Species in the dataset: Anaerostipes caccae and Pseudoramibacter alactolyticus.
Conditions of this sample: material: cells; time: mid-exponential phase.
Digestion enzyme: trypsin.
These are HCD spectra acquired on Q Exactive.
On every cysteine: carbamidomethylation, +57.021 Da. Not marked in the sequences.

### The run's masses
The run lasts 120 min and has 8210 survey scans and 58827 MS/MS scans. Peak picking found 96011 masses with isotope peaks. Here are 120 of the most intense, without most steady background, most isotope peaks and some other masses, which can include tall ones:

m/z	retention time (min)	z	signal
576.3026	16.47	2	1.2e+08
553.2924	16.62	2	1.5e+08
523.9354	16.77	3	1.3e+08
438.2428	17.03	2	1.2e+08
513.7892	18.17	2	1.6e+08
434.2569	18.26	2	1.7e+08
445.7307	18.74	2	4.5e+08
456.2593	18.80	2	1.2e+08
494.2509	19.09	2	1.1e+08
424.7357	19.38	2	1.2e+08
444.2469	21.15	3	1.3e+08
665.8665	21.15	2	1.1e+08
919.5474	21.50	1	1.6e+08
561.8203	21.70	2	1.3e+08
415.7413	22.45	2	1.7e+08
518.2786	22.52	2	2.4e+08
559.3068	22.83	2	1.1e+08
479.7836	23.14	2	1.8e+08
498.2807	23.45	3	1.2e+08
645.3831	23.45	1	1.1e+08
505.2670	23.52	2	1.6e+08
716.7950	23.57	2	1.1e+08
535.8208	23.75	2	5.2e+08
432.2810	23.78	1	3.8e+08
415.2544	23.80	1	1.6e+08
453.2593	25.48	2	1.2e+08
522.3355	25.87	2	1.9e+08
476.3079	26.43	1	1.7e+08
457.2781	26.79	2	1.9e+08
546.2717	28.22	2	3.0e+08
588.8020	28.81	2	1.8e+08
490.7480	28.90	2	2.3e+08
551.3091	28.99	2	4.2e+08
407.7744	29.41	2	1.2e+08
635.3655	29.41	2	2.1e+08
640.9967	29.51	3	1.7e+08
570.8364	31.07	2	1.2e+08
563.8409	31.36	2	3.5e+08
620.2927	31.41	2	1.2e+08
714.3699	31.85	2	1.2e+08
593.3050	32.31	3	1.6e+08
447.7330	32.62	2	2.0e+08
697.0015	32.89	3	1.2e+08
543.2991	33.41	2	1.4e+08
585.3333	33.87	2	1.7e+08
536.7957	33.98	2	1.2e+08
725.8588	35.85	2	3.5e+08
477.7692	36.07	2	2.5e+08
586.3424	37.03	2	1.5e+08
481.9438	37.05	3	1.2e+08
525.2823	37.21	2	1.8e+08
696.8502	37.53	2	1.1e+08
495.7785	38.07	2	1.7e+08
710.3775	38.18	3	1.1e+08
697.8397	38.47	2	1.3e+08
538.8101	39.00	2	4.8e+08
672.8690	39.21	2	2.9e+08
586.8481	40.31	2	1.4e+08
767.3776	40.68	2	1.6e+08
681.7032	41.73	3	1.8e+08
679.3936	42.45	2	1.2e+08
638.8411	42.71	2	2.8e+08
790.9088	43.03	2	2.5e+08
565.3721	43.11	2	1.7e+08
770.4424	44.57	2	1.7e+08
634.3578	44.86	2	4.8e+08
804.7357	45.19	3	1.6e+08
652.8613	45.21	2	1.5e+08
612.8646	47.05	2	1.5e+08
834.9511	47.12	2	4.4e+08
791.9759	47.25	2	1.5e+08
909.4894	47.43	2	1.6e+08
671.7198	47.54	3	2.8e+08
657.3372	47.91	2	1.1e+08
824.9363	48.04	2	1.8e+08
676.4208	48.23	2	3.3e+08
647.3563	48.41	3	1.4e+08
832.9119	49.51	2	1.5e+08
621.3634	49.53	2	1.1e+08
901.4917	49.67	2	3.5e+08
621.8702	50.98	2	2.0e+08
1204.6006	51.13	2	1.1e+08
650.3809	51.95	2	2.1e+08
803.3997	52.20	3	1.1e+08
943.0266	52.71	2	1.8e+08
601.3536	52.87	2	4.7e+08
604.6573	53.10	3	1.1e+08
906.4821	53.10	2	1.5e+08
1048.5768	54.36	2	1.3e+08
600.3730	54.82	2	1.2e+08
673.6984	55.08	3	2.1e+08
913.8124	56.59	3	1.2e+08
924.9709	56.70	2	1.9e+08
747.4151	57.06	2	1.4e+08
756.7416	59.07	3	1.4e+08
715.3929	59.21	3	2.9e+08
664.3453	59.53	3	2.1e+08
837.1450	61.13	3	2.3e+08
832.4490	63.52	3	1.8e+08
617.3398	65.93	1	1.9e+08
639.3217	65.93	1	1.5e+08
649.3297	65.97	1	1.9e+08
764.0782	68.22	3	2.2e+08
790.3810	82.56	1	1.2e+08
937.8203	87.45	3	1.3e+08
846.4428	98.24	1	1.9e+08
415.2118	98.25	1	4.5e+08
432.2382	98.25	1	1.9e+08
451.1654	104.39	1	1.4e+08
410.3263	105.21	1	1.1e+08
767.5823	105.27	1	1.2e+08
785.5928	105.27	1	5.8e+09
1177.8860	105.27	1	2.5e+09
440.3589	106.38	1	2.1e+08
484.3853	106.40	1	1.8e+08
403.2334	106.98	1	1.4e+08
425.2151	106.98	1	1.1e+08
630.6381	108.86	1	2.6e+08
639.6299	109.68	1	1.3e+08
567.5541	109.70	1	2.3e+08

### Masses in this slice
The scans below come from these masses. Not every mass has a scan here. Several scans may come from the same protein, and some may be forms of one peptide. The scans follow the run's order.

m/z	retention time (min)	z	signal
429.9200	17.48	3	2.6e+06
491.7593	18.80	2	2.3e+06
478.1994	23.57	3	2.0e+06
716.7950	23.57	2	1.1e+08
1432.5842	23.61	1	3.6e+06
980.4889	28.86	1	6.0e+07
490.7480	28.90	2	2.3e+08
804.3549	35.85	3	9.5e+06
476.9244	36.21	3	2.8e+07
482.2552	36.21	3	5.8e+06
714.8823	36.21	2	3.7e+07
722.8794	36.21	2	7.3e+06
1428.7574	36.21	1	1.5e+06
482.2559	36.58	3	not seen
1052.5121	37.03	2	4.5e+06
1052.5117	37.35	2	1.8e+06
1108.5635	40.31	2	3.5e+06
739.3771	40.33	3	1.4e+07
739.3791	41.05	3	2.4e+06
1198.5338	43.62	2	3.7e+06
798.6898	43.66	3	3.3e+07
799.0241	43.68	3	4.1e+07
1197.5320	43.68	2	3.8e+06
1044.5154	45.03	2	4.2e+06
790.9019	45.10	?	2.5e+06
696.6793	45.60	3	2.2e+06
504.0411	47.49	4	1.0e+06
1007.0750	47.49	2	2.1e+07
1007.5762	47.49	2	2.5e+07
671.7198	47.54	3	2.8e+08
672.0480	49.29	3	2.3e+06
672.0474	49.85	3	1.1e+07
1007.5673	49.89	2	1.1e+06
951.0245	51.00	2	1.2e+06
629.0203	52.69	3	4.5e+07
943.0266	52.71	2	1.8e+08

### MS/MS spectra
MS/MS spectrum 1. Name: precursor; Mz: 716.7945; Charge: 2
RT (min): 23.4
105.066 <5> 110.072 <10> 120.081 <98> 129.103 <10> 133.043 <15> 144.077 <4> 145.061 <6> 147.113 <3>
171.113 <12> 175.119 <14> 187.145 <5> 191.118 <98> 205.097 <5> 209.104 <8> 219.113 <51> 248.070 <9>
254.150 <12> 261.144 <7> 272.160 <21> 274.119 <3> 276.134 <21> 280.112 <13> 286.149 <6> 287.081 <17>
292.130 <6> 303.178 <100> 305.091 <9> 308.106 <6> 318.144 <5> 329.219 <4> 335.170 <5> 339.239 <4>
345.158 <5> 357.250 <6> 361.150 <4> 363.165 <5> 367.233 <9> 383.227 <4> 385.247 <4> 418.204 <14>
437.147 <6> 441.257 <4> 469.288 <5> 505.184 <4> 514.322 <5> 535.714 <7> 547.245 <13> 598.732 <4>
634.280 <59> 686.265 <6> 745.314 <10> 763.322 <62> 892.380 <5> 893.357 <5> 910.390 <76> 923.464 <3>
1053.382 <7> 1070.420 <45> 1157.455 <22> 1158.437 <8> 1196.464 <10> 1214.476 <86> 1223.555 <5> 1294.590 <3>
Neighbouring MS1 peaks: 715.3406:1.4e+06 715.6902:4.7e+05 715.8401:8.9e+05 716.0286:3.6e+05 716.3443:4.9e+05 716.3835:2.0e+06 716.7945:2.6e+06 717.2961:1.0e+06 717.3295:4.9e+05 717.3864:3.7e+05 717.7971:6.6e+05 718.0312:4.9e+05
Best hit: AFGSCFESEDQR, 0.99
From: short-chain-enoyl-CoA hydratase (crt, B0M9N3, Anaerostipes caccae)
Fragment assignments: 303.18 y2, 120.08 Imm-F, 191.12 a2, 1214.48 y10, 910.39 y7, 763.32 y6, 634.28 y5, 219.11 b2, 1070.42 y8, 1157.46 y9, 276.13 b3, 287.08 int(GSC-H2O), 133.04 Imm-C(cam), 175.12 y1, 418.20 y3, 280.11 int(CF-CO), 547.25 y4, 745.31 y6-H2O, 1196.46 y10-H2O, 305.09 int(GSC), 248.07 int(SC), 535.71 y8++, 145.06 int(GS), 437.15 int(CFE), 308.11 int(CF), 292.13 int(FGS), 286.15 y2-NH3, 345.16 b4-H2O, 893.36 y7-NH3, 892.38 y7-H2O, 205.10 int(FG), 335.17 a4, 363.17 b4, 505.18 b5-H2O, 598.73 y10-H2O++, 274.12 int(FGS-H2O)

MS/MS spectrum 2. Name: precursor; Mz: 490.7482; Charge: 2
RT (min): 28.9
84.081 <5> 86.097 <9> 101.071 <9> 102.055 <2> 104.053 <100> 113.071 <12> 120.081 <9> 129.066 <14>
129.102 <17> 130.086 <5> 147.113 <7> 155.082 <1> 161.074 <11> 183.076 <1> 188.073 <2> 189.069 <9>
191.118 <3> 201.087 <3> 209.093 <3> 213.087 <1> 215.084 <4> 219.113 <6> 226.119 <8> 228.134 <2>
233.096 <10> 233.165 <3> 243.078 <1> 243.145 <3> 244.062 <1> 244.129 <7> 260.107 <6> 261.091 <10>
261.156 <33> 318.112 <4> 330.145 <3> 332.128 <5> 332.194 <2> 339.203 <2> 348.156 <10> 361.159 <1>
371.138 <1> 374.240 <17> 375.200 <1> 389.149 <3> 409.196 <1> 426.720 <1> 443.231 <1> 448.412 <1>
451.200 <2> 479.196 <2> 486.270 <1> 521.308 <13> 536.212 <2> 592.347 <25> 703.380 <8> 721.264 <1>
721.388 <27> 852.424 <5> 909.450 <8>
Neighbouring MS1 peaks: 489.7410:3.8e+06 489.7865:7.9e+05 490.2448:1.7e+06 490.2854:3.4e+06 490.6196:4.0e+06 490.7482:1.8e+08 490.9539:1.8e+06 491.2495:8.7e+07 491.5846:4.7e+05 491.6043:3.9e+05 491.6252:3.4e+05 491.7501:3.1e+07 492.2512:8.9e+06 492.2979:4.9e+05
Best hit: AGMEAFLNK, 0.99
From: short-chain-enoyl-CoA hydratase (crt, B0M9N3, Anaerostipes caccae)
Fragment assignments: 104.05 Imm-M, 261.16 y2, 721.39 y6, 592.35 y5, 129.10 y1-H2O, 374.24 y3, 129.07 b2, 521.31 y4, 161.07 int(GM-CO), 261.09 int(ME), 348.16 int(EAF), 233.10 int(ME-CO), 101.07 a2, 120.08 Imm-F, 189.07 int(GM), 86.10 Imm-L/I, 703.38 y6-H2O, 909.45 y8, 147.11 y1, 244.13 y2-NH3, 219.11 int(AF), 260.11 b3, 84.08 Imm-K-NH3, 852.42 y7, 332.13 int(MEA), 130.09 y1-NH3, 318.11 int(GME), 201.09 int(EA), 389.15 b4, 191.12 int(AF-CO), 330.15 int(EAF-H2O), 243.15 y2-H2O, 102.06 Imm-E, 228.13 int(LN), 479.20 int(MEAF), 183.08 int(EA-H2O), 375.20 int(FLN), 371.14 b4-H2O, 426.72 y7++, 243.08 int(ME-H2O)

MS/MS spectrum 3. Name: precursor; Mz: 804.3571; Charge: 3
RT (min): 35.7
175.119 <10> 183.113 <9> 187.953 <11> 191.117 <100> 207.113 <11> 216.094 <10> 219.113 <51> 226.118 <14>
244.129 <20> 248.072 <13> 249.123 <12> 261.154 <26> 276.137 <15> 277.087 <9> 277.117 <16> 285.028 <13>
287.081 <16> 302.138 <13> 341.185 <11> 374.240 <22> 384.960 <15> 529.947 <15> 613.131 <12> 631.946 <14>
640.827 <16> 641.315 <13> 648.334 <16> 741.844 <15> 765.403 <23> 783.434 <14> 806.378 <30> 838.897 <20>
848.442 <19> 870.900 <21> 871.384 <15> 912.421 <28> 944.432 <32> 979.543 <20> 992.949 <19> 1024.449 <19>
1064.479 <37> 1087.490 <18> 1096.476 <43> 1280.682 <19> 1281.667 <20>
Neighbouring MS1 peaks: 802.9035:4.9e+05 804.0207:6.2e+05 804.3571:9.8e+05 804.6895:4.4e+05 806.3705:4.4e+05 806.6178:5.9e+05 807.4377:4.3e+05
Best hit: AFGSCFESEDQRAGM[+15.9949]EAFLNK via the M+1 peak, 0.90
From: short-chain-enoyl-CoA hydratase (crt, B0M9N3, Anaerostipes caccae)
Fragment assignments: 191.12 a2, 219.11 b2, 1096.48 y19++, 1064.48 y19-CH4SO++, 944.43 y16++, 806.38 y14++, 261.15 y2, 374.24 y3, 870.90 y15++, 244.13 y2-NH3, 838.90 y15-CH4SO++, 1024.45 y17++, 277.12 int(FE), 640.83 y11++, 276.14 b3, 248.07 int(SC), 249.12 int(FE-CO), 277.09 int(M[+15.9949]E)

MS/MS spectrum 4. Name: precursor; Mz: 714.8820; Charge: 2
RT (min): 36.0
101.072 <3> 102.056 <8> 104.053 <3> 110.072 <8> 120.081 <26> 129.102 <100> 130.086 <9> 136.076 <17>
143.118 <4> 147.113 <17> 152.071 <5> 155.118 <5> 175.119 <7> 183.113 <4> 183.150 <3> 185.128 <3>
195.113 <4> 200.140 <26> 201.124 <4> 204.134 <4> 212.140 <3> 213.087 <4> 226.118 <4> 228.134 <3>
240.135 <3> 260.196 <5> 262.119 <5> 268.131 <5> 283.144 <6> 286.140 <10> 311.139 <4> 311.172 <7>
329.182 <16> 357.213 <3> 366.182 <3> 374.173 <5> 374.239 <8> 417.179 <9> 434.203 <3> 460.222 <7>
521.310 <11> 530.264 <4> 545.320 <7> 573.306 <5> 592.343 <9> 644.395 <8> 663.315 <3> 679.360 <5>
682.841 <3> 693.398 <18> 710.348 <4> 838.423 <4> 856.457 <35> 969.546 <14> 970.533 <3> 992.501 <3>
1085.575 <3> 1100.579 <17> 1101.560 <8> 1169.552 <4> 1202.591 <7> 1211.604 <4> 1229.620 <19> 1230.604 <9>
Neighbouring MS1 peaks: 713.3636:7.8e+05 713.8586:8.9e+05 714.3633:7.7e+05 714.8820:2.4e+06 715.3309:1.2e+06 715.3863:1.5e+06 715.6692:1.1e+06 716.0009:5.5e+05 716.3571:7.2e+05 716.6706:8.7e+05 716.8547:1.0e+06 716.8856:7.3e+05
Best hit: AKEMIYTAFNIK, 0.99
From: short-chain-enoyl-CoA hydratase (crt, B0M9N3, Anaerostipes caccae)
Fragment assignments: 129.10 y1-H2O, 856.46 y7, 200.14 b2, 120.08 Imm-F, 1229.62 y10, 693.40 y6, 147.11 y1, 1100.58 y9, 136.08 Imm-Y, 329.18 b3, 969.55 y8, 521.31 y4, 592.34 y5, 130.09 y1-NH3, 102.06 Imm-E, 374.24 y3, 311.17 b3-H2O, 460.22 b4, 260.20 y2, 679.36 y11++, 374.17 int(EMI), 573.31 b5, 262.12 int(FN), 183.11 b2-NH3, 1169.55 b10, 1211.60 y10-H2O, 357.21 y3-NH3, 104.05 Imm-M, 434.20 int(TAFN), 228.13 int(NI)

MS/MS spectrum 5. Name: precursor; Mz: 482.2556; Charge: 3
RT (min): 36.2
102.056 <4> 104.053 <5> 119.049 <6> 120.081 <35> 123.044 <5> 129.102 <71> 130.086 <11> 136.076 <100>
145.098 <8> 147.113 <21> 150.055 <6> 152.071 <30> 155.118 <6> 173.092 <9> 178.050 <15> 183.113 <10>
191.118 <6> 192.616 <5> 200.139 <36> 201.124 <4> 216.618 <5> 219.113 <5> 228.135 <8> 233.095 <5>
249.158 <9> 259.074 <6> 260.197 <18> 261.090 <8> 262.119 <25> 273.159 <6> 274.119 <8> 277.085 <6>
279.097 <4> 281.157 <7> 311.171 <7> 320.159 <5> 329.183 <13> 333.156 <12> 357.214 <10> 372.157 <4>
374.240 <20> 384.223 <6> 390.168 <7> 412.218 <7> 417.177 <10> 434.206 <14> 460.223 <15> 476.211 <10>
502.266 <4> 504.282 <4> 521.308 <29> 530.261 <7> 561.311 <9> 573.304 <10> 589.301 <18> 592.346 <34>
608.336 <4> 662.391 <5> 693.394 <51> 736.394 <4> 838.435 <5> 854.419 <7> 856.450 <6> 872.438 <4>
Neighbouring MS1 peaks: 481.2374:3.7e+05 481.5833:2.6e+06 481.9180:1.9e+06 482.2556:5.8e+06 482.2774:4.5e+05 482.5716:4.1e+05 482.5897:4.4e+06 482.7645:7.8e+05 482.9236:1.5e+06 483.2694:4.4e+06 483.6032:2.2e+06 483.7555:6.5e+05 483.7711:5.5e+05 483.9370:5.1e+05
Compared with scan 4, this peptide measures about 16.00 Da heavier. The peaks in common include that scan's b3, y1, y2, y3, y4, y5, y6 and y7. Moved by the same mass: scan 4's b5 to 589.30.
Best hit: AKEM[+15.9949]IYTAFNIK, 0.99
From: short-chain-enoyl-CoA hydratase (crt, B0M9N3, Anaerostipes caccae)
Fragment assignments: 136.08 Imm-Y, 129.10 y1-H2O, 693.39 y6, 200.14 b2, 120.08 Imm-F, 592.35 y5, 521.31 y4, 262.12 int(FN), 147.11 y1, 374.24 y3, 589.30 b5, 260.20 y2, 434.21 int(TAFN), 329.18 b3, 333.16 int(AFN), 130.09 y1-NH3, 183.11 b2-NH3, 357.21 y3-NH3, 561.31 a5, 173.09 int(TA), 228.14 int(NI), 145.10 int(TA-CO), 311.17 b3-H2O, 390.17 int(EM[+15.9949]I), 412.22 b4-CH4SO, 277.09 int(EM[+15.9949]), 259.07 int(EM[+15.9949]-H2O), 856.45 y7, 191.12 int(AF-CO), 219.11 int(AF), 104.05 Imm-M, 320.16 int(TAF), 102.06 Imm-E, 504.28 y4-NH3, 372.16 int(EM[+15.9949]I-H2O)

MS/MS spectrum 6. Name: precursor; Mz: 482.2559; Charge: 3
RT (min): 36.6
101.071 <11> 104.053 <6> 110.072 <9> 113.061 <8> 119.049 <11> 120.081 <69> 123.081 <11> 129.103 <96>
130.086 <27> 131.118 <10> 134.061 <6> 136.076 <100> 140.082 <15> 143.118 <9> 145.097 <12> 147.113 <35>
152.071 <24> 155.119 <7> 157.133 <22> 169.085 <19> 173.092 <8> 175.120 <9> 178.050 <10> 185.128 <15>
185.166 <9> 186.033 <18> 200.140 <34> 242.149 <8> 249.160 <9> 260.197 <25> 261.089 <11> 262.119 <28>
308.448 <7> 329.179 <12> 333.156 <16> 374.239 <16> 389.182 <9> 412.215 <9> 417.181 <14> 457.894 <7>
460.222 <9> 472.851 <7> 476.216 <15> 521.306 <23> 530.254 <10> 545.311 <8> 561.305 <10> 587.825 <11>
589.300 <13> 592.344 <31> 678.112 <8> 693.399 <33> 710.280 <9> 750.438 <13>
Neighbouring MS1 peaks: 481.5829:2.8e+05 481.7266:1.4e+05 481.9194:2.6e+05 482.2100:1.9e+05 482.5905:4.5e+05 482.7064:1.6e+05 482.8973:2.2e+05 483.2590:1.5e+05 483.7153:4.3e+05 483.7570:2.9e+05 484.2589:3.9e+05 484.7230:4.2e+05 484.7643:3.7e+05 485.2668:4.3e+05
Same precursor as scan 5 and at about the same time. Recurring here: scan 5's b3, b5, y1, y2, y3, y4, y5 and y6.
Best hit: AKEM[+15.9949]IYTAFNIK, 0.99
From: short-chain-enoyl-CoA hydratase (crt, B0M9N3, Anaerostipes caccae)
Fragment assignments: 136.08 Imm-Y, 129.10 y1-H2O, 120.08 Imm-F, 147.11 y1, 200.14 b2, 693.40 y6, 592.34 y5, 262.12 int(FN), 130.09 y1-NH3, 260.20 y2, 521.31 y4, 333.16 int(AFN), 374.24 y3, 476.22 b4, 589.30 b5, 329.18 b3, 145.10 int(TA-CO), 561.31 a5, 173.09 int(TA), 104.05 Imm-M

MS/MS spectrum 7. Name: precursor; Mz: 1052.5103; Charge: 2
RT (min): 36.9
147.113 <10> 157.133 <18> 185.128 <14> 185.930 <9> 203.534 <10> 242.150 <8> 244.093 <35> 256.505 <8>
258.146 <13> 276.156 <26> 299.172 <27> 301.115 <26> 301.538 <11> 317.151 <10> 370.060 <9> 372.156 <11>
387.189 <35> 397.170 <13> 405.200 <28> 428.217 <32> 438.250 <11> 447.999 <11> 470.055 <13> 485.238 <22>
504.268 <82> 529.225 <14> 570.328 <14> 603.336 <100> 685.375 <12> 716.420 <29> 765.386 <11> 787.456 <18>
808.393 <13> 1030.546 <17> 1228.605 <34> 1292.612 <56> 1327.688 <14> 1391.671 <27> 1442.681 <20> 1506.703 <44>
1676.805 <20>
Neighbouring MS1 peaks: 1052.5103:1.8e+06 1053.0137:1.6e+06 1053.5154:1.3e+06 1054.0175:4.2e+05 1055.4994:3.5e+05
Best hit: AINEGLDVDM[+15.9949]DQAIVVEEK, 0.99
From: short-chain-enoyl-CoA hydratase (crt, B0M9N3, Anaerostipes caccae)
Fragment assignments: 603.34 y5, 504.27 y4, 1292.61 y11, 1506.70 y13, 387.19 y3-H2O, 244.09 int(NE), 1228.61 y11-CH4SO, 428.22 b4, 716.42 y6, 405.20 y3, 1391.67 y12, 299.17 b3, 301.12 int(NEG), 276.16 y2, 485.24 b5, 1676.81 y15, 787.46 y7, 157.13 a2, 1030.55 y9, 185.13 b2, 258.15 y2-H2O, 147.11 y1

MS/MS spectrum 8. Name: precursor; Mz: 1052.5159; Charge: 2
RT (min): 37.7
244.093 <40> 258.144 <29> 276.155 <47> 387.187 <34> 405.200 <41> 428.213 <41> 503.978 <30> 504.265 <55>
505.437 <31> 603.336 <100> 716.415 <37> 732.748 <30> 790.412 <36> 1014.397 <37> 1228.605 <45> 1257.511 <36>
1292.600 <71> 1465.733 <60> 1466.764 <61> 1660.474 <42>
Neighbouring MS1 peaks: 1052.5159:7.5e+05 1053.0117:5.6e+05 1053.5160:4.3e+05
Same precursor as scan 7. Recurring here: that scan's b4, y2, y3, y4, y5, y6 and y11.
Best hit: AINEGLDVDM[+15.9949]DQAIVVEEK, 0.90
From: short-chain-enoyl-CoA hydratase (crt, B0M9N3, Anaerostipes caccae)
Fragment assignments: 603.34 y5, 1292.60 y11, 504.27 y4, 276.16 y2, 1228.61 y11-CH4SO, 428.21 b4, 405.20 y3, 244.09 int(NE), 716.42 y6, 387.19 y3-H2O, 258.14 y2-H2O

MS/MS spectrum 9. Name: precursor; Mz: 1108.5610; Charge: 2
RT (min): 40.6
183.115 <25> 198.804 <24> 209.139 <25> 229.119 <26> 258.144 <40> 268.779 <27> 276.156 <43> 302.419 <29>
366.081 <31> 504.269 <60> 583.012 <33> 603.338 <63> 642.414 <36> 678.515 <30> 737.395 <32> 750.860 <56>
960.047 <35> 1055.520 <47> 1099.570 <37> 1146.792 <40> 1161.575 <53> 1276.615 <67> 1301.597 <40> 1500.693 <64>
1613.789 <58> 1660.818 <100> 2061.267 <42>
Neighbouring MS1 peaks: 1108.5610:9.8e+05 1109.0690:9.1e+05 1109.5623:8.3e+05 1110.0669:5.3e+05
Compared with scan 8, this peptide measures about 112.09 Da heavier. Recurring here: that scan's y2, y4 and y5.
Best hit: KAINEGLDVDMDQAIVVEEK, 0.90
From: short-chain-enoyl-CoA hydratase (crt, B0M9N3, Anaerostipes caccae)
Fragment assignments: 1660.82 y15, 1276.62 y11, 1500.69 b14, 603.34 y5, 504.27 y4, 1613.79 b15, 750.86 b14++, 1161.58 y10, 276.16 y2, 1301.60 b12, 258.14 y2-H2O, 1099.57 prec-H2O++, 229.12 int(LD), 183.12 b2-NH3

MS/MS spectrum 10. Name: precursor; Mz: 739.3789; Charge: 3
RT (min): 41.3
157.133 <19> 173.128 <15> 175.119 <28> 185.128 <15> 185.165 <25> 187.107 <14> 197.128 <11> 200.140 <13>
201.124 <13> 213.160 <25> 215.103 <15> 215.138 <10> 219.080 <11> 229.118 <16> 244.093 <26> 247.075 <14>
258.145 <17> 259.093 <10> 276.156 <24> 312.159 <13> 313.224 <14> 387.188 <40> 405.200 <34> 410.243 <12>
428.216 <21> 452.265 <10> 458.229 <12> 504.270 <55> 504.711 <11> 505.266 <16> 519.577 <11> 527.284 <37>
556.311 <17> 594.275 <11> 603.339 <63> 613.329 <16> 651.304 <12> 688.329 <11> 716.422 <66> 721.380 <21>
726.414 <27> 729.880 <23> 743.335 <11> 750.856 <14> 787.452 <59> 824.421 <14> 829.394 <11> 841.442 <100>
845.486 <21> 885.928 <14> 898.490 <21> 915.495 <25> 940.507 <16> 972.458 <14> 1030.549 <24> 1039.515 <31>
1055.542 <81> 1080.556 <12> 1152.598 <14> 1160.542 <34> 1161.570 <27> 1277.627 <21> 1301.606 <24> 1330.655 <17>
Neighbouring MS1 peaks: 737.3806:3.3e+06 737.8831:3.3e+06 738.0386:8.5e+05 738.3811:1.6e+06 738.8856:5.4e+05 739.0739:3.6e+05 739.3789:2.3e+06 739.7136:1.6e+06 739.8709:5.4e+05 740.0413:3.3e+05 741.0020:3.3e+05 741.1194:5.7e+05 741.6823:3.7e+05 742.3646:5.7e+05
The same neutral mass as scan 9, at another charge. Recurring here: scan 9's b12, b14++, y2, y4, y5 and y10.
Best hit: KAINEGLDVDMDQAIVVEEK, 0.99
From: short-chain-enoyl-CoA hydratase (crt, B0M9N3, Anaerostipes caccae)
Fragment assignments: 841.44 b8, 1055.54 b10, 716.42 y6, 603.34 y5, 787.45 y7, 504.27 y4, 387.19 y3-H2O, 405.20 y3, 726.41 b7, 1161.57 y10, 244.09 int(NE), 213.16 int(IV), 185.17 int(IV-CO), 1301.61 b12, 276.16 y2, 1030.55 y9, 428.22 int(AINE), 898.49 y8-NH3, 157.13 int(AI-CO), 556.31 b5, 258.15 y2-H2O, 940.51 b9, 229.12 int(LD), 613.33 b6, 215.10 int(DV), 185.13 int(AI), 247.08 int(DM), 313.22 b3, 750.86 b14++, 187.11 int(DV-CO), 824.42 b8-NH3, 200.14 b2, 201.12 int(LD-CO), 410.24 b4-NH3, 651.30 b12++, 688.33 y12++, 219.08 int(DM-CO), 259.09 int(EE)

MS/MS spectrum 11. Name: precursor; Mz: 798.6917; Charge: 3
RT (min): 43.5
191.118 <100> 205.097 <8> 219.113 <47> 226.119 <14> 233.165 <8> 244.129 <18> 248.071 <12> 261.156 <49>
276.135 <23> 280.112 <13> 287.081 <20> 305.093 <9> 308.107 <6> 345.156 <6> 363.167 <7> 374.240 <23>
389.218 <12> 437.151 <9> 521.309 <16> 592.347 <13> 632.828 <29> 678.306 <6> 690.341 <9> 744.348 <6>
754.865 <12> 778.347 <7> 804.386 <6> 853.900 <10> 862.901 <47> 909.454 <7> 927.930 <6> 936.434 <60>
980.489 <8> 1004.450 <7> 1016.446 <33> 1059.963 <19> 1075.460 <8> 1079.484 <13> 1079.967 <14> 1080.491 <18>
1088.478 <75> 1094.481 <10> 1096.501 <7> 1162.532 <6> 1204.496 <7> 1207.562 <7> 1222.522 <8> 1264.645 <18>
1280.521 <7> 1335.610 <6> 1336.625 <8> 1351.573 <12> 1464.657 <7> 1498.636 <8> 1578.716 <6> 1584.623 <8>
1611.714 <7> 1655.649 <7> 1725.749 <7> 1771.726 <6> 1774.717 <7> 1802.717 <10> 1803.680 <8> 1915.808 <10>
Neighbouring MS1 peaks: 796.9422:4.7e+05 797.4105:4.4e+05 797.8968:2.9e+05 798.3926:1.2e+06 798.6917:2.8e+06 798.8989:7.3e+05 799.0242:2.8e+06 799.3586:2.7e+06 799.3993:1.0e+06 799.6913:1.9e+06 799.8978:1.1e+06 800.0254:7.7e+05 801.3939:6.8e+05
Relative to scan 1, the neutral mass is about 961.48 Da heavier. Recurring here: scan 1's b2, b3 and b4. Moved by the same mass, divided by the ion's charge: scan 1's y2 to 1264.65 (y11 here), y8++ to 1016.45 (y17++ here).
Best hit: AFGSCFESEDQRAGMEAFLNK, 0.99
From: short-chain-enoyl-CoA hydratase (crt, B0M9N3, Anaerostipes caccae)
Fragment assignments: 191.12 a2, 1088.48 y19++, 936.43 y16++, 261.16 y2, 862.90 y15++, 219.11 b2, 1016.45 y17++, 632.83 y11++, 276.14 b3, 374.24 y3, 287.08 int(GSC-H2O), 1059.96 y18++, 244.13 y2-NH3, 1264.65 y11, 521.31 y4, 1079.97 y19-NH3++, 592.35 y5, 280.11 int(CF-CO), 754.87 y13++, 248.07 int(SC), 1802.72 b16, 853.90 y15-H2O++, 437.15 int(CFE), 305.09 int(GSC), 690.34 y12++, 205.10 int(FG), 980.49 y9, 909.45 y8, 1655.65 b15-H2O, 1774.72 a16, 363.17 b4, 308.11 int(CF), 345.16 b4-H2O, 927.93 y16-NH3++, 1578.72 y14-NH3

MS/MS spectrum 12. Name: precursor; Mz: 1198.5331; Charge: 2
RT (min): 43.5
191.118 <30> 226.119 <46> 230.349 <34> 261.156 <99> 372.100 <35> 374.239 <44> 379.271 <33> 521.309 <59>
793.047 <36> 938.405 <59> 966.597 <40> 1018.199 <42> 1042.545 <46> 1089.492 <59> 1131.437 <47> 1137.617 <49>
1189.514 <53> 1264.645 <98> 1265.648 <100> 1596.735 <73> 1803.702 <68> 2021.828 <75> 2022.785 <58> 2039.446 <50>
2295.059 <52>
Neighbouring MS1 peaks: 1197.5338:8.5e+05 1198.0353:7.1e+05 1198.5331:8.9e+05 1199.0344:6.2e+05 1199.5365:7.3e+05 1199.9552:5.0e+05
Best hit: AFGSCFESEDQRAGMEAFLNK via the M+2 peak, 0.35 or AFGSCFESEDQ[+0.9840]RAGMEAFLNK via the M+1 peak, 0.25
A deamidated peptide is hard to tell from a heavier isotope of the unmodified one.
From: short-chain-enoyl-CoA hydratase (crt, B0M9N3, Anaerostipes caccae), if the peptide is right
Fragment assignments under the best match: 1265.65 y11 isotope, 261.16 y2, 1264.65 y11, 521.31 y4, 374.24 y3, 191.12 a2

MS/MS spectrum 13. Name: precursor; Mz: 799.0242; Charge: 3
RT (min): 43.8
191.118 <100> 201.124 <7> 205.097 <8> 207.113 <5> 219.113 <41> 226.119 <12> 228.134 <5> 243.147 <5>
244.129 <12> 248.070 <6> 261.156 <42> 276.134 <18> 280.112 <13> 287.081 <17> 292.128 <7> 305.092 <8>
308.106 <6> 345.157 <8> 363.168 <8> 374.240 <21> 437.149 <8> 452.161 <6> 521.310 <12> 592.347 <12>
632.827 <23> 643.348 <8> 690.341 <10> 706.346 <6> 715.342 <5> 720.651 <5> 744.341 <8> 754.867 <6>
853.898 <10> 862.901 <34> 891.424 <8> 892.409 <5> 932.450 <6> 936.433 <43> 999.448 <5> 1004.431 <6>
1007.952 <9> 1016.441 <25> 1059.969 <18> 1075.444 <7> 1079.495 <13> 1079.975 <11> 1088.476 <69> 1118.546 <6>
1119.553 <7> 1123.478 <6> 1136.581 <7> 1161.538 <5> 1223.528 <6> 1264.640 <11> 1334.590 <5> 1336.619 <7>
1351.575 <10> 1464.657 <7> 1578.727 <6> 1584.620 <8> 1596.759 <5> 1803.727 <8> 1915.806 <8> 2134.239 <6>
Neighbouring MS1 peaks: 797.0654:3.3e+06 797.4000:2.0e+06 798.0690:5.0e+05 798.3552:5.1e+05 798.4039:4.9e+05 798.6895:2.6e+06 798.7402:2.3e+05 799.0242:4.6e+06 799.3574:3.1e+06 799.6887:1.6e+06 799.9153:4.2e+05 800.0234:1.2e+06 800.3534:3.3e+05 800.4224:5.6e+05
Best hit: AFGSCFESEDQRAGMEAFLNK via the M+1 peak, 0.99
From: short-chain-enoyl-CoA hydratase (crt, B0M9N3, Anaerostipes caccae)
Fragment assignments: 191.12 a2, 1088.48 y19++, 936.43 y16++, 261.16 y2, 219.11 b2, 862.90 y15++, 1016.44 y17++, 632.83 y11++, 374.24 y3, 276.13 b3, 1059.97 y18++, 287.08 int(GSC-H2O), 280.11 int(CF-CO), 592.35 y5, 244.13 y2-NH3, 521.31 y4, 1264.64 y11, 1079.98 y19-NH3++, 853.90 y15-H2O++, 690.34 y12++, 205.10 int(FG), 305.09 int(GSC), 437.15 int(CFE), 345.16 b4-H2O, 363.17 b4, 292.13 int(FGS), 1136.58 y10, 1119.55 y10-NH3, 308.11 int(CF), 754.87 y13++, 248.07 int(SC), 1578.73 y14-NH3, 452.16 int(FGSC), 228.13 int(LN), 243.15 y2-H2O

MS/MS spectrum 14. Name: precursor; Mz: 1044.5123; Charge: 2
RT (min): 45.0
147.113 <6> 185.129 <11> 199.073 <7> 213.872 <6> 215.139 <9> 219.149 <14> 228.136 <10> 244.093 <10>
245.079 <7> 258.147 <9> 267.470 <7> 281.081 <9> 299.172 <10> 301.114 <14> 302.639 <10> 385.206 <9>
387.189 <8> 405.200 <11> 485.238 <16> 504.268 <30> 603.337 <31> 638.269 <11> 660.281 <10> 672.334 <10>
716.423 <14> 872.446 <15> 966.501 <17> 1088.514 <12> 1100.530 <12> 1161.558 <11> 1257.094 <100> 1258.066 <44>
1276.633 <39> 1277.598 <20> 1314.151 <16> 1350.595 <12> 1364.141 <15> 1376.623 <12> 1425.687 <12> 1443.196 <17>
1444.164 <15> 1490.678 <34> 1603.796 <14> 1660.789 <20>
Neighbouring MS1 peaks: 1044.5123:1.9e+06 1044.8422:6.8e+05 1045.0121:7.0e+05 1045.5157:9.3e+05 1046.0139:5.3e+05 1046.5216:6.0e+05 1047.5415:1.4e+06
Relative to scan 7, this peptide measures about 16.00 Da lighter. Recurring here: scan 7's b2, b3, b5, y1, y3, y4, y5 and y6.
Best hit: AINEGLDVDMDQAIVVEEK, 0.99
From: short-chain-enoyl-CoA hydratase (crt, B0M9N3, Anaerostipes caccae)
Fragment assignments: 603.34 y5, 504.27 y4, 485.24 b5, 1603.80 y14, 301.11 int(NEG), 716.42 y6, 405.20 y3, 185.13 b2, 299.17 b3, 258.15 y2-H2O, 385.21 int(GLDV), 387.19 y3-H2O, 147.11 y1

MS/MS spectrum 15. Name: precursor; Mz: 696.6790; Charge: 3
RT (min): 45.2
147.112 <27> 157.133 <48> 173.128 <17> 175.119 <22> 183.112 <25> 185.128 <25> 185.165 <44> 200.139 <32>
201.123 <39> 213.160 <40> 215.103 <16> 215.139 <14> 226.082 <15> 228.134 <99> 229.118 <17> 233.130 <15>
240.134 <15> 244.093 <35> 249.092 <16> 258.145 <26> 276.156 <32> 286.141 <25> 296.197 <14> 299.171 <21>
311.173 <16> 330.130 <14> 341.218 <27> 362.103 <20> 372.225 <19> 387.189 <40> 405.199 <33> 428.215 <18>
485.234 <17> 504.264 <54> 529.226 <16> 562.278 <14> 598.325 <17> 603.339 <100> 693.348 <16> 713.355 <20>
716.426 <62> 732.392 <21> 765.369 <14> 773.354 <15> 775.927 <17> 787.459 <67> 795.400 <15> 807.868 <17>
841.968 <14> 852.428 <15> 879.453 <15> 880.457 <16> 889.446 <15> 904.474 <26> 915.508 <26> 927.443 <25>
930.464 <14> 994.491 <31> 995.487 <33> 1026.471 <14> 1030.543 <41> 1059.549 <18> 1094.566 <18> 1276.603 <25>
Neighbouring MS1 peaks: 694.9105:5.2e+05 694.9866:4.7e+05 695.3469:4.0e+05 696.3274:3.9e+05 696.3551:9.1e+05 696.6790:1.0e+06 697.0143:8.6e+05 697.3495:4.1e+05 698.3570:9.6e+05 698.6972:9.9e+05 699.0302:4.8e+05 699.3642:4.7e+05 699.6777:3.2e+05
Same neutral mass as scan 14, in a different charge state and at about the same time. Recurring here: scan 14's b2, b3, b5, y1, y3, y4, y5 and y6.
Best hit: AINEGLDVDMDQAIVVEEK, 0.99
From: short-chain-enoyl-CoA hydratase (crt, B0M9N3, Anaerostipes caccae)
Fragment assignments: 603.34 y5, 228.13 int(IN), 787.46 y7, 716.43 y6, 504.26 y4, 157.13 a2, 185.17 int(IV-CO), 1030.54 y9, 387.19 y3-H2O, 213.16 int(IV), 201.12 int(LD-CO), 244.09 int(NE), 405.20 y3, 200.14 int(IN-CO), 276.16 y2, 147.11 y1, 915.51 y8, 258.15 y2-H2O, 286.14 int(GLD), 185.13 b2, 927.44 b9, 1276.60 y11, 299.17 b3, 362.10 int(DMD), 713.36 b7, 428.22 b4, 485.23 b5, 229.12 int(LD), 598.33 b6, 215.10 int(DV), 795.40 b8-NH3, 226.08 int(NE-H2O), 330.13 int(DVD)

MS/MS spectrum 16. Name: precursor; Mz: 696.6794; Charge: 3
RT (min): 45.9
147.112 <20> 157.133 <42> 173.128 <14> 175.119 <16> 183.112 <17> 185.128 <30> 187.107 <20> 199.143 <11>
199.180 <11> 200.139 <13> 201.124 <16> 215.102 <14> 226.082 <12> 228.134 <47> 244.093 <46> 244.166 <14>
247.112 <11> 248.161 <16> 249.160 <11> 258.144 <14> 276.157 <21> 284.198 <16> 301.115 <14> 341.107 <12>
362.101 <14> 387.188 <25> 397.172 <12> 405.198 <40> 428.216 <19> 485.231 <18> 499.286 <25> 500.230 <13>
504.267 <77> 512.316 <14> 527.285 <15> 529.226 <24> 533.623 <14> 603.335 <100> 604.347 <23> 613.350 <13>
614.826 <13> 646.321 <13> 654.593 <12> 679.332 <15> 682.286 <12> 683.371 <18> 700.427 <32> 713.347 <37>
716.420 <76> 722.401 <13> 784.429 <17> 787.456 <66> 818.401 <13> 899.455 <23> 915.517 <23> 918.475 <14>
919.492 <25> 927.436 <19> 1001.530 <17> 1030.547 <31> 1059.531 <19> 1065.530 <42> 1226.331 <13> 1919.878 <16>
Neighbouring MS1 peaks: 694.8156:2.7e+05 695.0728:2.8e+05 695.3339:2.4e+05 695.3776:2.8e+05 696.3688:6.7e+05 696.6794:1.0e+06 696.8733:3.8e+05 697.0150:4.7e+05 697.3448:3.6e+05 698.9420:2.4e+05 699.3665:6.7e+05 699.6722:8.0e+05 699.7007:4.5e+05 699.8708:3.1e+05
Same precursor as scan 15. Shared peaks include that scan's y2, y3, y4, y5, y6, y7, y8 and y9.
Best hit: AINEGLDVDMDQAIVVEEK, 0.99
From: short-chain-enoyl-CoA hydratase (crt, B0M9N3, Anaerostipes caccae)
Fragment assignments: 603.34 y5, 504.27 y4, 716.42 y6, 787.46 y7, 228.13 int(IN), 244.09 int(NE), 157.13 a2, 405.20 y3, 713.35 b7, 1030.55 y9, 185.13 b2, 387.19 y3-H2O, 915.52 y8, 276.16 y2, 187.11 int(DV-CO), 147.11 y1, 927.44 b9, 428.22 b4, 485.23 b5, 284.20 int(AIV), 679.33 y12-H2O++, 301.12 int(NEG), 215.10 int(DV), 362.10 int(DMD), 258.14 y2-H2O, 200.14 int(IN-CO), 226.08 int(NE-H2O), 199.14 int(VV)

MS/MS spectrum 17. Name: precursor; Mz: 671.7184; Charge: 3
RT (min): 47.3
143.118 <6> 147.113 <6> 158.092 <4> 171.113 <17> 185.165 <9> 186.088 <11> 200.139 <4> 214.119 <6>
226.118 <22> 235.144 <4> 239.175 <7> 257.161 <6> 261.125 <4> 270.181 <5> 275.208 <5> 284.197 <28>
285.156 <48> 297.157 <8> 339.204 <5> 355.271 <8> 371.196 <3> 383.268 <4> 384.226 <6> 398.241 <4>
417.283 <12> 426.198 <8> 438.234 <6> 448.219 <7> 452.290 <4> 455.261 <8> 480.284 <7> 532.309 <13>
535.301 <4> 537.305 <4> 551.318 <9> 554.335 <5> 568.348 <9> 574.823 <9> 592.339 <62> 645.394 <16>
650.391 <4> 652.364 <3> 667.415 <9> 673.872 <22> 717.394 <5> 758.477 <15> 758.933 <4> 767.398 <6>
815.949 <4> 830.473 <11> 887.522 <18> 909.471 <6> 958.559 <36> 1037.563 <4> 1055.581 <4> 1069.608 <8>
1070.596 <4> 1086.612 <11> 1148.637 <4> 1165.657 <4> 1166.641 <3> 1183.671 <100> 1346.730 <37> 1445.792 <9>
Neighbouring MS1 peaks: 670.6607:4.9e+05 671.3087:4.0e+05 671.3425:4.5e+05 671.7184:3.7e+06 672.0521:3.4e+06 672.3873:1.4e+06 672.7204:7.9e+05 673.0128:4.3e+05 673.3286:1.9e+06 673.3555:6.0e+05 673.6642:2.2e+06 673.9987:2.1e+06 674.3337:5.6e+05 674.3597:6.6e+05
Best hit: IGLVNAVYPQAELLDAAKK, 0.99
From: short-chain-enoyl-CoA hydratase (crt, B0M9N3, Anaerostipes caccae)
Fragment assignments: 1183.67 y11, 592.34 y11++, 285.16 int(VNA), 1346.73 y12, 958.56 y9, 284.20 b3, 226.12 int(PQ), 673.87 y12++, 887.52 y8, 171.11 b2, 645.39 y6, 758.48 y7, 532.31 y5, 417.28 y4, 830.47 b8, 186.09 int(NA), 1086.61 y10, 1445.79 y13, 568.35 b6, 551.32 b6-NH3, 667.42 b7, 355.27 a4, 297.16 int(PQA), 426.20 int(PQAE), 448.22 int(NAVY), 480.28 b5-NH3, 143.12 a2, 147.11 y1, 384.23 int(GLVN), 214.12 int(VN), 270.18 int(GLV), 275.21 y2, 200.14 int(AK), 650.39 b7-NH3, 158.09 int(NA-CO), 398.24 int(LVNA), 1055.58 b10, 815.95 y15++, 261.13 int(YP), 535.30 y10-NH3++, 1165.66 y11-H2O, 383.27 b4, 1166.64 y11-NH3, 652.36 int(PQAELL), 371.20 int(LDAA)

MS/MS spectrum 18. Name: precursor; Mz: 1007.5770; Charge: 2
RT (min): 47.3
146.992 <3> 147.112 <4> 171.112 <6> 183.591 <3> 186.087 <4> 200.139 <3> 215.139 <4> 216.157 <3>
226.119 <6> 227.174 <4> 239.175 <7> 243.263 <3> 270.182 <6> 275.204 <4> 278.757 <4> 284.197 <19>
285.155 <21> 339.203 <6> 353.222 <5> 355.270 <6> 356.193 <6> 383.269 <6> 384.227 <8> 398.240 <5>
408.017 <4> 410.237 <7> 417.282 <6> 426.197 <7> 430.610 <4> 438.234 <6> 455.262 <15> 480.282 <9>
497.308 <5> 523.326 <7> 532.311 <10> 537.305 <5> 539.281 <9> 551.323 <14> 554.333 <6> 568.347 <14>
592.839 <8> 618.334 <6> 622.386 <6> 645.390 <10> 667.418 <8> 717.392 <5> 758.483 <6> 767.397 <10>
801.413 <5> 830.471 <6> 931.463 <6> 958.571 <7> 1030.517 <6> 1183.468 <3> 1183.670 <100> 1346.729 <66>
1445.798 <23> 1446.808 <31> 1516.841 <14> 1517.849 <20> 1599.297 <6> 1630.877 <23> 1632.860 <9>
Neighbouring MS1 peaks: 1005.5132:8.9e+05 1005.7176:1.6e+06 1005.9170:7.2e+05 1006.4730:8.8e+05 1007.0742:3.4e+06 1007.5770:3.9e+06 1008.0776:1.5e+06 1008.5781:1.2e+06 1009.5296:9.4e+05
Best hit: IGLVNAVYPQAELLDAAKK via the M+1 peak, 0.99
From: short-chain-enoyl-CoA hydratase (crt, B0M9N3, Anaerostipes caccae)
Fragment assignments: 1183.67 y11, 1346.73 y12, 1446.81 y13 isotope, 1630.88 y15, 1445.80 y13, 285.16 int(VNA), 1517.85 y14 isotope, 284.20 b3, 568.35 b6, 551.32 b6-NH3, 1516.84 y14, 645.39 y6, 532.31 y5, 480.28 b5-NH3, 539.28 int(PQAEL), 667.42 b7, 384.23 int(GLVN), 426.20 int(PQAE), 958.57 y9, 355.27 a4, 830.47 b8, 226.12 int(PQ), 171.11 b2, 417.28 y4, 758.48 y7, 383.27 b4, 270.18 int(GLV), 398.24 int(LVNA), 497.31 b5, 147.11 y1, 227.17 int(LL), 186.09 int(NA), 275.20 y2, 200.14 int(AK)

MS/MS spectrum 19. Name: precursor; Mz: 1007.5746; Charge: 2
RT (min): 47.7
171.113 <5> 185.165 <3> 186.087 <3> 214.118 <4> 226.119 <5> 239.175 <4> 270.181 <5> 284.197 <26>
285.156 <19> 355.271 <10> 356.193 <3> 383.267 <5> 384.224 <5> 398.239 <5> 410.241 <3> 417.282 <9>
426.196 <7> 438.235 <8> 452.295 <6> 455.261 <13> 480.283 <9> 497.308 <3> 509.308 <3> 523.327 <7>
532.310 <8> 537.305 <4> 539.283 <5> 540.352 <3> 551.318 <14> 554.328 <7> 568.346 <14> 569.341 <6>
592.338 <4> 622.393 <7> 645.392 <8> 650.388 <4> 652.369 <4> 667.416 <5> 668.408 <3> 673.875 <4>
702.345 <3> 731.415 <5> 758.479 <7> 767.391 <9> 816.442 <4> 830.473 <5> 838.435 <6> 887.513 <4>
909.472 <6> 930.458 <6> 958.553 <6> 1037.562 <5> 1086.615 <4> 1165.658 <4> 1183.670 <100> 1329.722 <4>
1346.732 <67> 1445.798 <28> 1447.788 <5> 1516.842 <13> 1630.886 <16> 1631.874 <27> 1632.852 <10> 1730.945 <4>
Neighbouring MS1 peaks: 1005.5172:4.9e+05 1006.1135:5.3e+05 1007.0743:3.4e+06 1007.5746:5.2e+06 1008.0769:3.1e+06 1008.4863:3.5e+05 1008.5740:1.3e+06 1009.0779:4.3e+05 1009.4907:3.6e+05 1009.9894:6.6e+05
Best hit: IGLVNAVYPQAELLDAAKK via the M+1 peak, 0.99
From: short-chain-enoyl-CoA hydratase (crt, B0M9N3, Anaerostipes caccae)
Fragment assignments: 1183.67 y11, 1346.73 y12, 1445.80 y13, 284.20 b3, 285.16 int(VNA), 1630.89 y15, 568.35 b6, 551.32 b6-NH3, 1516.84 y14, 355.27 a4, 480.28 b5-NH3, 417.28 y4, 532.31 y5, 645.39 y6, 758.48 y7, 426.20 int(PQAE), 958.55 y9, 667.42 b7, 226.12 int(PQ), 830.47 b8, 539.28 int(PQAEL), 398.24 int(LVNA), 270.18 int(GLV), 383.27 b4, 171.11 b2, 384.22 int(GLVN), 887.51 y8, 214.12 int(VN), 592.34 y11++, 650.39 b7-NH3, 652.37 int(PQAELL), 1165.66 y11-H2O, 1086.62 y10, 673.88 y12++, 540.35 a6, 497.31 b5, 186.09 int(NA)

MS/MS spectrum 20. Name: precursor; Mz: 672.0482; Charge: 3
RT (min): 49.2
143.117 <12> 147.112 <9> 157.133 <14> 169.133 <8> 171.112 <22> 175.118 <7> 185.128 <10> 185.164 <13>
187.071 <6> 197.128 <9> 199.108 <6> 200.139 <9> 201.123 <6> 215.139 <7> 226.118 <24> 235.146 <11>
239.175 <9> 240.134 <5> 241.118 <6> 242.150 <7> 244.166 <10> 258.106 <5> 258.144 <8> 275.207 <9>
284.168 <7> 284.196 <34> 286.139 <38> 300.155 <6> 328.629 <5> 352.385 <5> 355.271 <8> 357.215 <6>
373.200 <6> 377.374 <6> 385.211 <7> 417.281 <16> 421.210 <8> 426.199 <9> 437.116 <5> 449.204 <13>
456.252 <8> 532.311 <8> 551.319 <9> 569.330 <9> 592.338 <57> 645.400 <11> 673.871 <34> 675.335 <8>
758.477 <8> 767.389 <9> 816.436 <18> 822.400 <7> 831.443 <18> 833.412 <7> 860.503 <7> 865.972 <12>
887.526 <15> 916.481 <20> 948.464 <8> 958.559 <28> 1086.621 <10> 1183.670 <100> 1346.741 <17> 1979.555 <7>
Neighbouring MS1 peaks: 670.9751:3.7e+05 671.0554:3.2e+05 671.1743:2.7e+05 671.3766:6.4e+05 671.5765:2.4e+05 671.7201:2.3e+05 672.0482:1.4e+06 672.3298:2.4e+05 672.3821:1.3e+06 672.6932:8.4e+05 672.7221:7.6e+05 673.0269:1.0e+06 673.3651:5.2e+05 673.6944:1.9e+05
Compared with scan 17, the neutral mass is about 0.99 Da heavier. Shared peaks include that scan's y7, y8, y9, y10, y11, y11++, y12 and y12++. Shifted by that mass, divided by the ion's charge: that scan's b6 to 569.33, y15++ to 816.44.
Best hit: IGLVN[+0.9840]AVYPQAELLDAAKK, 0.98
From: short-chain-enoyl-CoA hydratase (crt, B0M9N3, Anaerostipes caccae)
Fragment assignments: 1183.67 y11, 592.34 y11++, 286.14 int(VN[+0.9840]A), 673.87 y12++, 284.20 b3, 958.56 y9, 226.12 int(PQ), 171.11 b2, 816.44 y15++, 1346.74 y12, 417.28 y4, 887.53 y8, 449.20 int(N[+0.9840]AVY), 865.97 y16++, 143.12 a2, 645.40 y6, 1086.62 y10, 569.33 b6, 426.20 int(PQAE), 147.11 y1, 551.32 b6-H2O, 275.21 y2, 200.14 int(AK), 758.48 y7, 532.31 y5, 258.14 y5-NH3++, 385.21 int(GLVN[+0.9840]), 187.07 int(N[+0.9840]A), 300.16 int(LDA)

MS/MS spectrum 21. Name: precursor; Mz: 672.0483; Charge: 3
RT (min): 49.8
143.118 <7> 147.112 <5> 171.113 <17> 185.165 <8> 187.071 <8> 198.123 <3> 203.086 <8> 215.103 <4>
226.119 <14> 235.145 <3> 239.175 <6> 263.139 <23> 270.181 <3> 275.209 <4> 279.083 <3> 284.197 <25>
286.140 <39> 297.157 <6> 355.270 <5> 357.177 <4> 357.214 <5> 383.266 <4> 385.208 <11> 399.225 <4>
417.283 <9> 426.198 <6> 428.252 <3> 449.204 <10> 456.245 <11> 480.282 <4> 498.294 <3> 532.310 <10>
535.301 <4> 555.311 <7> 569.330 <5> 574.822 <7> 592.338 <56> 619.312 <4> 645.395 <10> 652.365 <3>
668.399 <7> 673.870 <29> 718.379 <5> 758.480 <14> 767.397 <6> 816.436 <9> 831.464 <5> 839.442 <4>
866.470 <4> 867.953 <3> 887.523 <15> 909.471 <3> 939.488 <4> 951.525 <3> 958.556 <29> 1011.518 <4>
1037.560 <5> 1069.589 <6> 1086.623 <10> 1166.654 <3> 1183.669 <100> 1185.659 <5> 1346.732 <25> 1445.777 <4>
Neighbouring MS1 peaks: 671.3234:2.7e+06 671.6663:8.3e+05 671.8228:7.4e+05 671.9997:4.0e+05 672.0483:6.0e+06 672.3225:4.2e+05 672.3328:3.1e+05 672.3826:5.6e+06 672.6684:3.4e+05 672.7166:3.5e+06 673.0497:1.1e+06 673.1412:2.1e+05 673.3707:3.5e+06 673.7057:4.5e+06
Same precursor as scan 20. The peaks in common include scan 20's y8, y9, y10, y11, y11++, y12, y12++ and y15++.
Best hit: IGLVN[+0.9840]AVYPQAELLDAAKK, 0.99
From: short-chain-enoyl-CoA hydratase (crt, B0M9N3, Anaerostipes caccae)
Fragment assignments: 1183.67 y11, 592.34 y11++, 286.14 int(VN[+0.9840]A), 673.87 y12++, 958.56 y9, 1346.73 y12, 284.20 b3, 263.14 int(VY), 171.11 b2, 887.52 y8, 226.12 int(PQ), 758.48 y7, 385.21 int(GLVN[+0.9840]), 532.31 y5, 645.40 y6, 449.20 int(N[+0.9840]AVY), 1086.62 y10, 417.28 y4, 816.44 y15++, 187.07 int(N[+0.9840]A), 668.40 b7, 143.12 a2, 1069.59 y10-NH3, 426.20 int(PQAE), 297.16 int(PQA), 569.33 b6, 355.27 a4, 831.46 b8, 147.11 y1, 399.23 int(LVN[+0.9840]A), 215.10 int(VN[+0.9840]), 383.27 b4, 480.28 b5-H2O, 275.21 y2, 535.30 y10-NH3++, 235.15 int(VY-CO), 270.18 int(GLV), 652.37 int(PQAELL), 1166.65 y11-NH3, 198.12 int(PQ-CO), 498.29 b5

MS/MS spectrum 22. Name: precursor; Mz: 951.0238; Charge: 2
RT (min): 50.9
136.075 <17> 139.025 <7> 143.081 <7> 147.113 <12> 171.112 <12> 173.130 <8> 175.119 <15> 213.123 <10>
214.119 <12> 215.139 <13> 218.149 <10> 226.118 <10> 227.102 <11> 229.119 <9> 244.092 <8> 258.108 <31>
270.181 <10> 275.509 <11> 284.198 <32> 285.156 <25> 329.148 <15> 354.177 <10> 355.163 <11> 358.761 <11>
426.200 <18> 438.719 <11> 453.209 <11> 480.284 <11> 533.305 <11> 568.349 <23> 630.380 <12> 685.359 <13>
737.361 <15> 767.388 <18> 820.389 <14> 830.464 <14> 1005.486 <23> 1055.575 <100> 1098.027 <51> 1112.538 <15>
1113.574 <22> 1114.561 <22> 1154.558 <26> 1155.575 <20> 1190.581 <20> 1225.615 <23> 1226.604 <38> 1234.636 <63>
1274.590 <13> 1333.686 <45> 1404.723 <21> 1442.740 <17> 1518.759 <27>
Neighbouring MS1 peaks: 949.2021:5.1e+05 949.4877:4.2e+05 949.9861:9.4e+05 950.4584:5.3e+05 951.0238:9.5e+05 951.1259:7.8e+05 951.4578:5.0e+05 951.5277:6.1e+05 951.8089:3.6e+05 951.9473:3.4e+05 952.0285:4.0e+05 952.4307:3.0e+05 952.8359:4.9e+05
Best hit: unassigned

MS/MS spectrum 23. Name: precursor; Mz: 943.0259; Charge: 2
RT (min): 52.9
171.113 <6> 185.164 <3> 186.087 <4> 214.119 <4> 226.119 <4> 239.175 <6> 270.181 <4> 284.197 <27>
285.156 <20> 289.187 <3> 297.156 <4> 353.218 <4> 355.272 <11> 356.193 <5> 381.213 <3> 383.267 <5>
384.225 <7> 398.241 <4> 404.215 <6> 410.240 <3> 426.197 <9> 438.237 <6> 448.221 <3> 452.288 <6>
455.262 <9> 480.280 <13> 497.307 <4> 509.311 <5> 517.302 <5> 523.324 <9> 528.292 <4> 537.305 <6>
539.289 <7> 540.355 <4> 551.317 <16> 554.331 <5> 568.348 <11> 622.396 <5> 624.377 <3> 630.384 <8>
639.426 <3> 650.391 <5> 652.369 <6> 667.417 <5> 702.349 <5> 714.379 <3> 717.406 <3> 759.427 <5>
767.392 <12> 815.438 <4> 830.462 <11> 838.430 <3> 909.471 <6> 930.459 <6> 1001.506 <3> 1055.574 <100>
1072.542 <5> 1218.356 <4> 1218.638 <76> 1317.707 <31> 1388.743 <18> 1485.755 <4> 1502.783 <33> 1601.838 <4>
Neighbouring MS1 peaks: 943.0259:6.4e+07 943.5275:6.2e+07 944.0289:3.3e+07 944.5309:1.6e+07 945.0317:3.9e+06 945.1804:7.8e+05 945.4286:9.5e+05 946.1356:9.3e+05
Relative to scan 17, the neutral mass is about 128.10 Da lighter. Shared peaks include that scan's b2, b3, b4, b6, b7 and b10. Shifted by that mass: scan 17's y4 to 289.19 (y3 here), y5 to 404.22 (y4 here), y6 to 517.30 (y5 here), y7 to 630.38 (y6 here), y8 to 759.43 (y7 here).
Best hit: IGLVNAVYPQAELLDAAK, 0.99
From: short-chain-enoyl-CoA hydratase (crt, B0M9N3, Anaerostipes caccae)
Fragment assignments: 1055.57 b10, 1218.64 y11, 1502.78 y14, 1317.71 y12, 284.20 b3, 285.16 int(VNA), 1388.74 y13, 551.32 b6-NH3, 480.28 b5-NH3, 568.35 b6, 355.27 a4, 426.20 int(PQAE), 630.38 y6, 384.23 int(GLVN), 652.37 int(PQAELL), 171.11 b2, 404.22 y4, 667.42 b7, 650.39 b7-NH3, 517.30 y5, 383.27 b4, 759.43 y7, 270.18 int(GLV), 528.29 y10++, 297.16 int(PQA), 226.12 int(PQ), 186.09 int(NA), 1485.76 y14-NH3, 497.31 b5, 214.12 int(VN), 398.24 int(LVNA), 1601.84 y15, 289.19 y3, 448.22 int(NAVY)

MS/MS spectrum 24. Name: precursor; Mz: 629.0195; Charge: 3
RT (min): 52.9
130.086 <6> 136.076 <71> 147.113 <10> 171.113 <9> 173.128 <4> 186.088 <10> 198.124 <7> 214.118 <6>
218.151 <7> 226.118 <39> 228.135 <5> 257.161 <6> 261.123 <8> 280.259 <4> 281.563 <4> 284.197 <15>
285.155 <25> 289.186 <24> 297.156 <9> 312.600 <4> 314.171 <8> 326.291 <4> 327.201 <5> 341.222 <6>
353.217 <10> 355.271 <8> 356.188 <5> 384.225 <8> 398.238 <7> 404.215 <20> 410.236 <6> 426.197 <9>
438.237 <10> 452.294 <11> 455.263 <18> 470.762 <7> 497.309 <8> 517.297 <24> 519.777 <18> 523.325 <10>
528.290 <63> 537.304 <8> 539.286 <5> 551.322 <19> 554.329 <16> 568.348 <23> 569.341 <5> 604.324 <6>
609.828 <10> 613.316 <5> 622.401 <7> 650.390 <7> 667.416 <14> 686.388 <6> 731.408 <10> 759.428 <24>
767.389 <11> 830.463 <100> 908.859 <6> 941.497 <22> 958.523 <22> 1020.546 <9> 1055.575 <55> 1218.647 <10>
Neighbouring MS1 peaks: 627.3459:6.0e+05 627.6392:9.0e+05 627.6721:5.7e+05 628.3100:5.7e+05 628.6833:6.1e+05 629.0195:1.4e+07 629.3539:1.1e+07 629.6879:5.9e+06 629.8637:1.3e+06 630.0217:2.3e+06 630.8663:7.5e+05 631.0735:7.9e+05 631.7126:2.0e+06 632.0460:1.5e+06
The same neutral mass as scan 23, in a different charge state and at about the same time. Shared peaks include scan 23's b7, b10, y3, y4, y5, y7, y10++ and y11.
Best hit: IGLVNAVYPQAELLDAAK, 0.99
From: short-chain-enoyl-CoA hydratase (crt, B0M9N3, Anaerostipes caccae)
Fragment assignments: 136.08 Imm-Y, 528.29 y10++, 1055.58 b10, 226.12 int(PQ), 285.16 int(VNA), 289.19 y3, 759.43 y7, 517.30 y5, 568.35 b6, 941.50 y9-NH3, 958.52 y9, 404.22 y4, 551.32 b6-NH3, 519.78 y10-NH3++, 284.20 b3, 667.42 b7, 609.83 y11++, 1218.65 y11, 186.09 int(NA), 147.11 y1, 426.20 int(PQAE), 297.16 int(PQA), 171.11 b2, 314.17 int(AEL), 384.23 int(GLVN), 497.31 b5, 261.12 int(YP), 398.24 int(LVNA), 470.76 y9-H2O++, 198.12 int(PQ-CO), 218.15 y2, 650.39 b7-NH3, 130.09 y1-NH3, 214.12 int(VN), 327.20 int(LVN), 539.29 int(PQAEL)

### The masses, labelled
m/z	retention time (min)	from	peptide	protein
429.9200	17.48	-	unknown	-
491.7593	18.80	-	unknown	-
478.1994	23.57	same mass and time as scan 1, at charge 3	AFGSCFESEDQR	crt
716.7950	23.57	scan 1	AFGSCFESEDQR	crt
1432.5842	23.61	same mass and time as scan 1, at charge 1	AFGSCFESEDQR	crt
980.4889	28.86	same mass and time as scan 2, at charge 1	AGMEAFLNK	crt
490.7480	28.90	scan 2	AGMEAFLNK	crt
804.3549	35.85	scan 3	AFGSCFESEDQRAGM[+15.9949]EAFLNK via the M+1 peak	crt
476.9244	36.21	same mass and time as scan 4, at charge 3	AKEMIYTAFNIK	crt
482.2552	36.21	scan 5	AKEM[+15.9949]IYTAFNIK	crt
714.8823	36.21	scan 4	AKEMIYTAFNIK	crt
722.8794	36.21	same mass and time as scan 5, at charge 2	AKEM[+15.9949]IYTAFNIK	crt
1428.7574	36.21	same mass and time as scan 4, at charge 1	AKEMIYTAFNIK	crt
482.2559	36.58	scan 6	AKEM[+15.9949]IYTAFNIK	crt
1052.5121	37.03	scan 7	AINEGLDVDM[+15.9949]DQAIVVEEK	crt
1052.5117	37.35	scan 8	AINEGLDVDM[+15.9949]DQAIVVEEK	crt
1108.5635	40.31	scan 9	KAINEGLDVDMDQAIVVEEK	crt
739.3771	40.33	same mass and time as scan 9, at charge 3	KAINEGLDVDMDQAIVVEEK	crt
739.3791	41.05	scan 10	KAINEGLDVDMDQAIVVEEK	crt
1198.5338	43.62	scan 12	AFGSCFESEDQRAGMEAFLNK via the M+2 peak (only a guess)	crt, if the peptide is right
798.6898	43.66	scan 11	AFGSCFESEDQRAGMEAFLNK	crt
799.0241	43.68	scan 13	AFGSCFESEDQRAGMEAFLNK via the M+1 peak	crt
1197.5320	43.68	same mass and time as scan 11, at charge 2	AFGSCFESEDQRAGMEAFLNK	crt
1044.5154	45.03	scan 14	AINEGLDVDMDQAIVVEEK	crt
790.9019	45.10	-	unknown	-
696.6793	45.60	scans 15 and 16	AINEGLDVDMDQAIVVEEK	crt
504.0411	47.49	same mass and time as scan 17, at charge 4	IGLVNAVYPQAELLDAAKK	crt
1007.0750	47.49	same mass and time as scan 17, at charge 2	IGLVNAVYPQAELLDAAKK	crt
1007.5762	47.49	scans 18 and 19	IGLVNAVYPQAELLDAAKK via the M+1 peak	crt
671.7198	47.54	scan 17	IGLVNAVYPQAELLDAAKK	crt
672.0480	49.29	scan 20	IGLVN[+0.9840]AVYPQAELLDAAKK	crt
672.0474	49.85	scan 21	IGLVN[+0.9840]AVYPQAELLDAAKK	crt
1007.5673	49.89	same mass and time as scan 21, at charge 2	IGLVN[+0.9840]AVYPQAELLDAAKK	crt
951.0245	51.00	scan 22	unknown	-
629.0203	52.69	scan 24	IGLVNAVYPQAELLDAAK	crt
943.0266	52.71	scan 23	IGLVNAVYPQAELLDAAK	crt

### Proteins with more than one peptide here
- Scans 1, 2, 3, 4, 5, 6, 7, 8, 9, 10, 11, 13, 14, 15, 16, 17, 18, 19, 20, 21, 23 and 24: 8 peptides of short-chain-enoyl-CoA hydratase (crt, B0M9N3, Anaerostipes caccae). These scans cover residues 155-166, 173-191 and 209-249 of its 258 residues. Scan 12 may belong here too.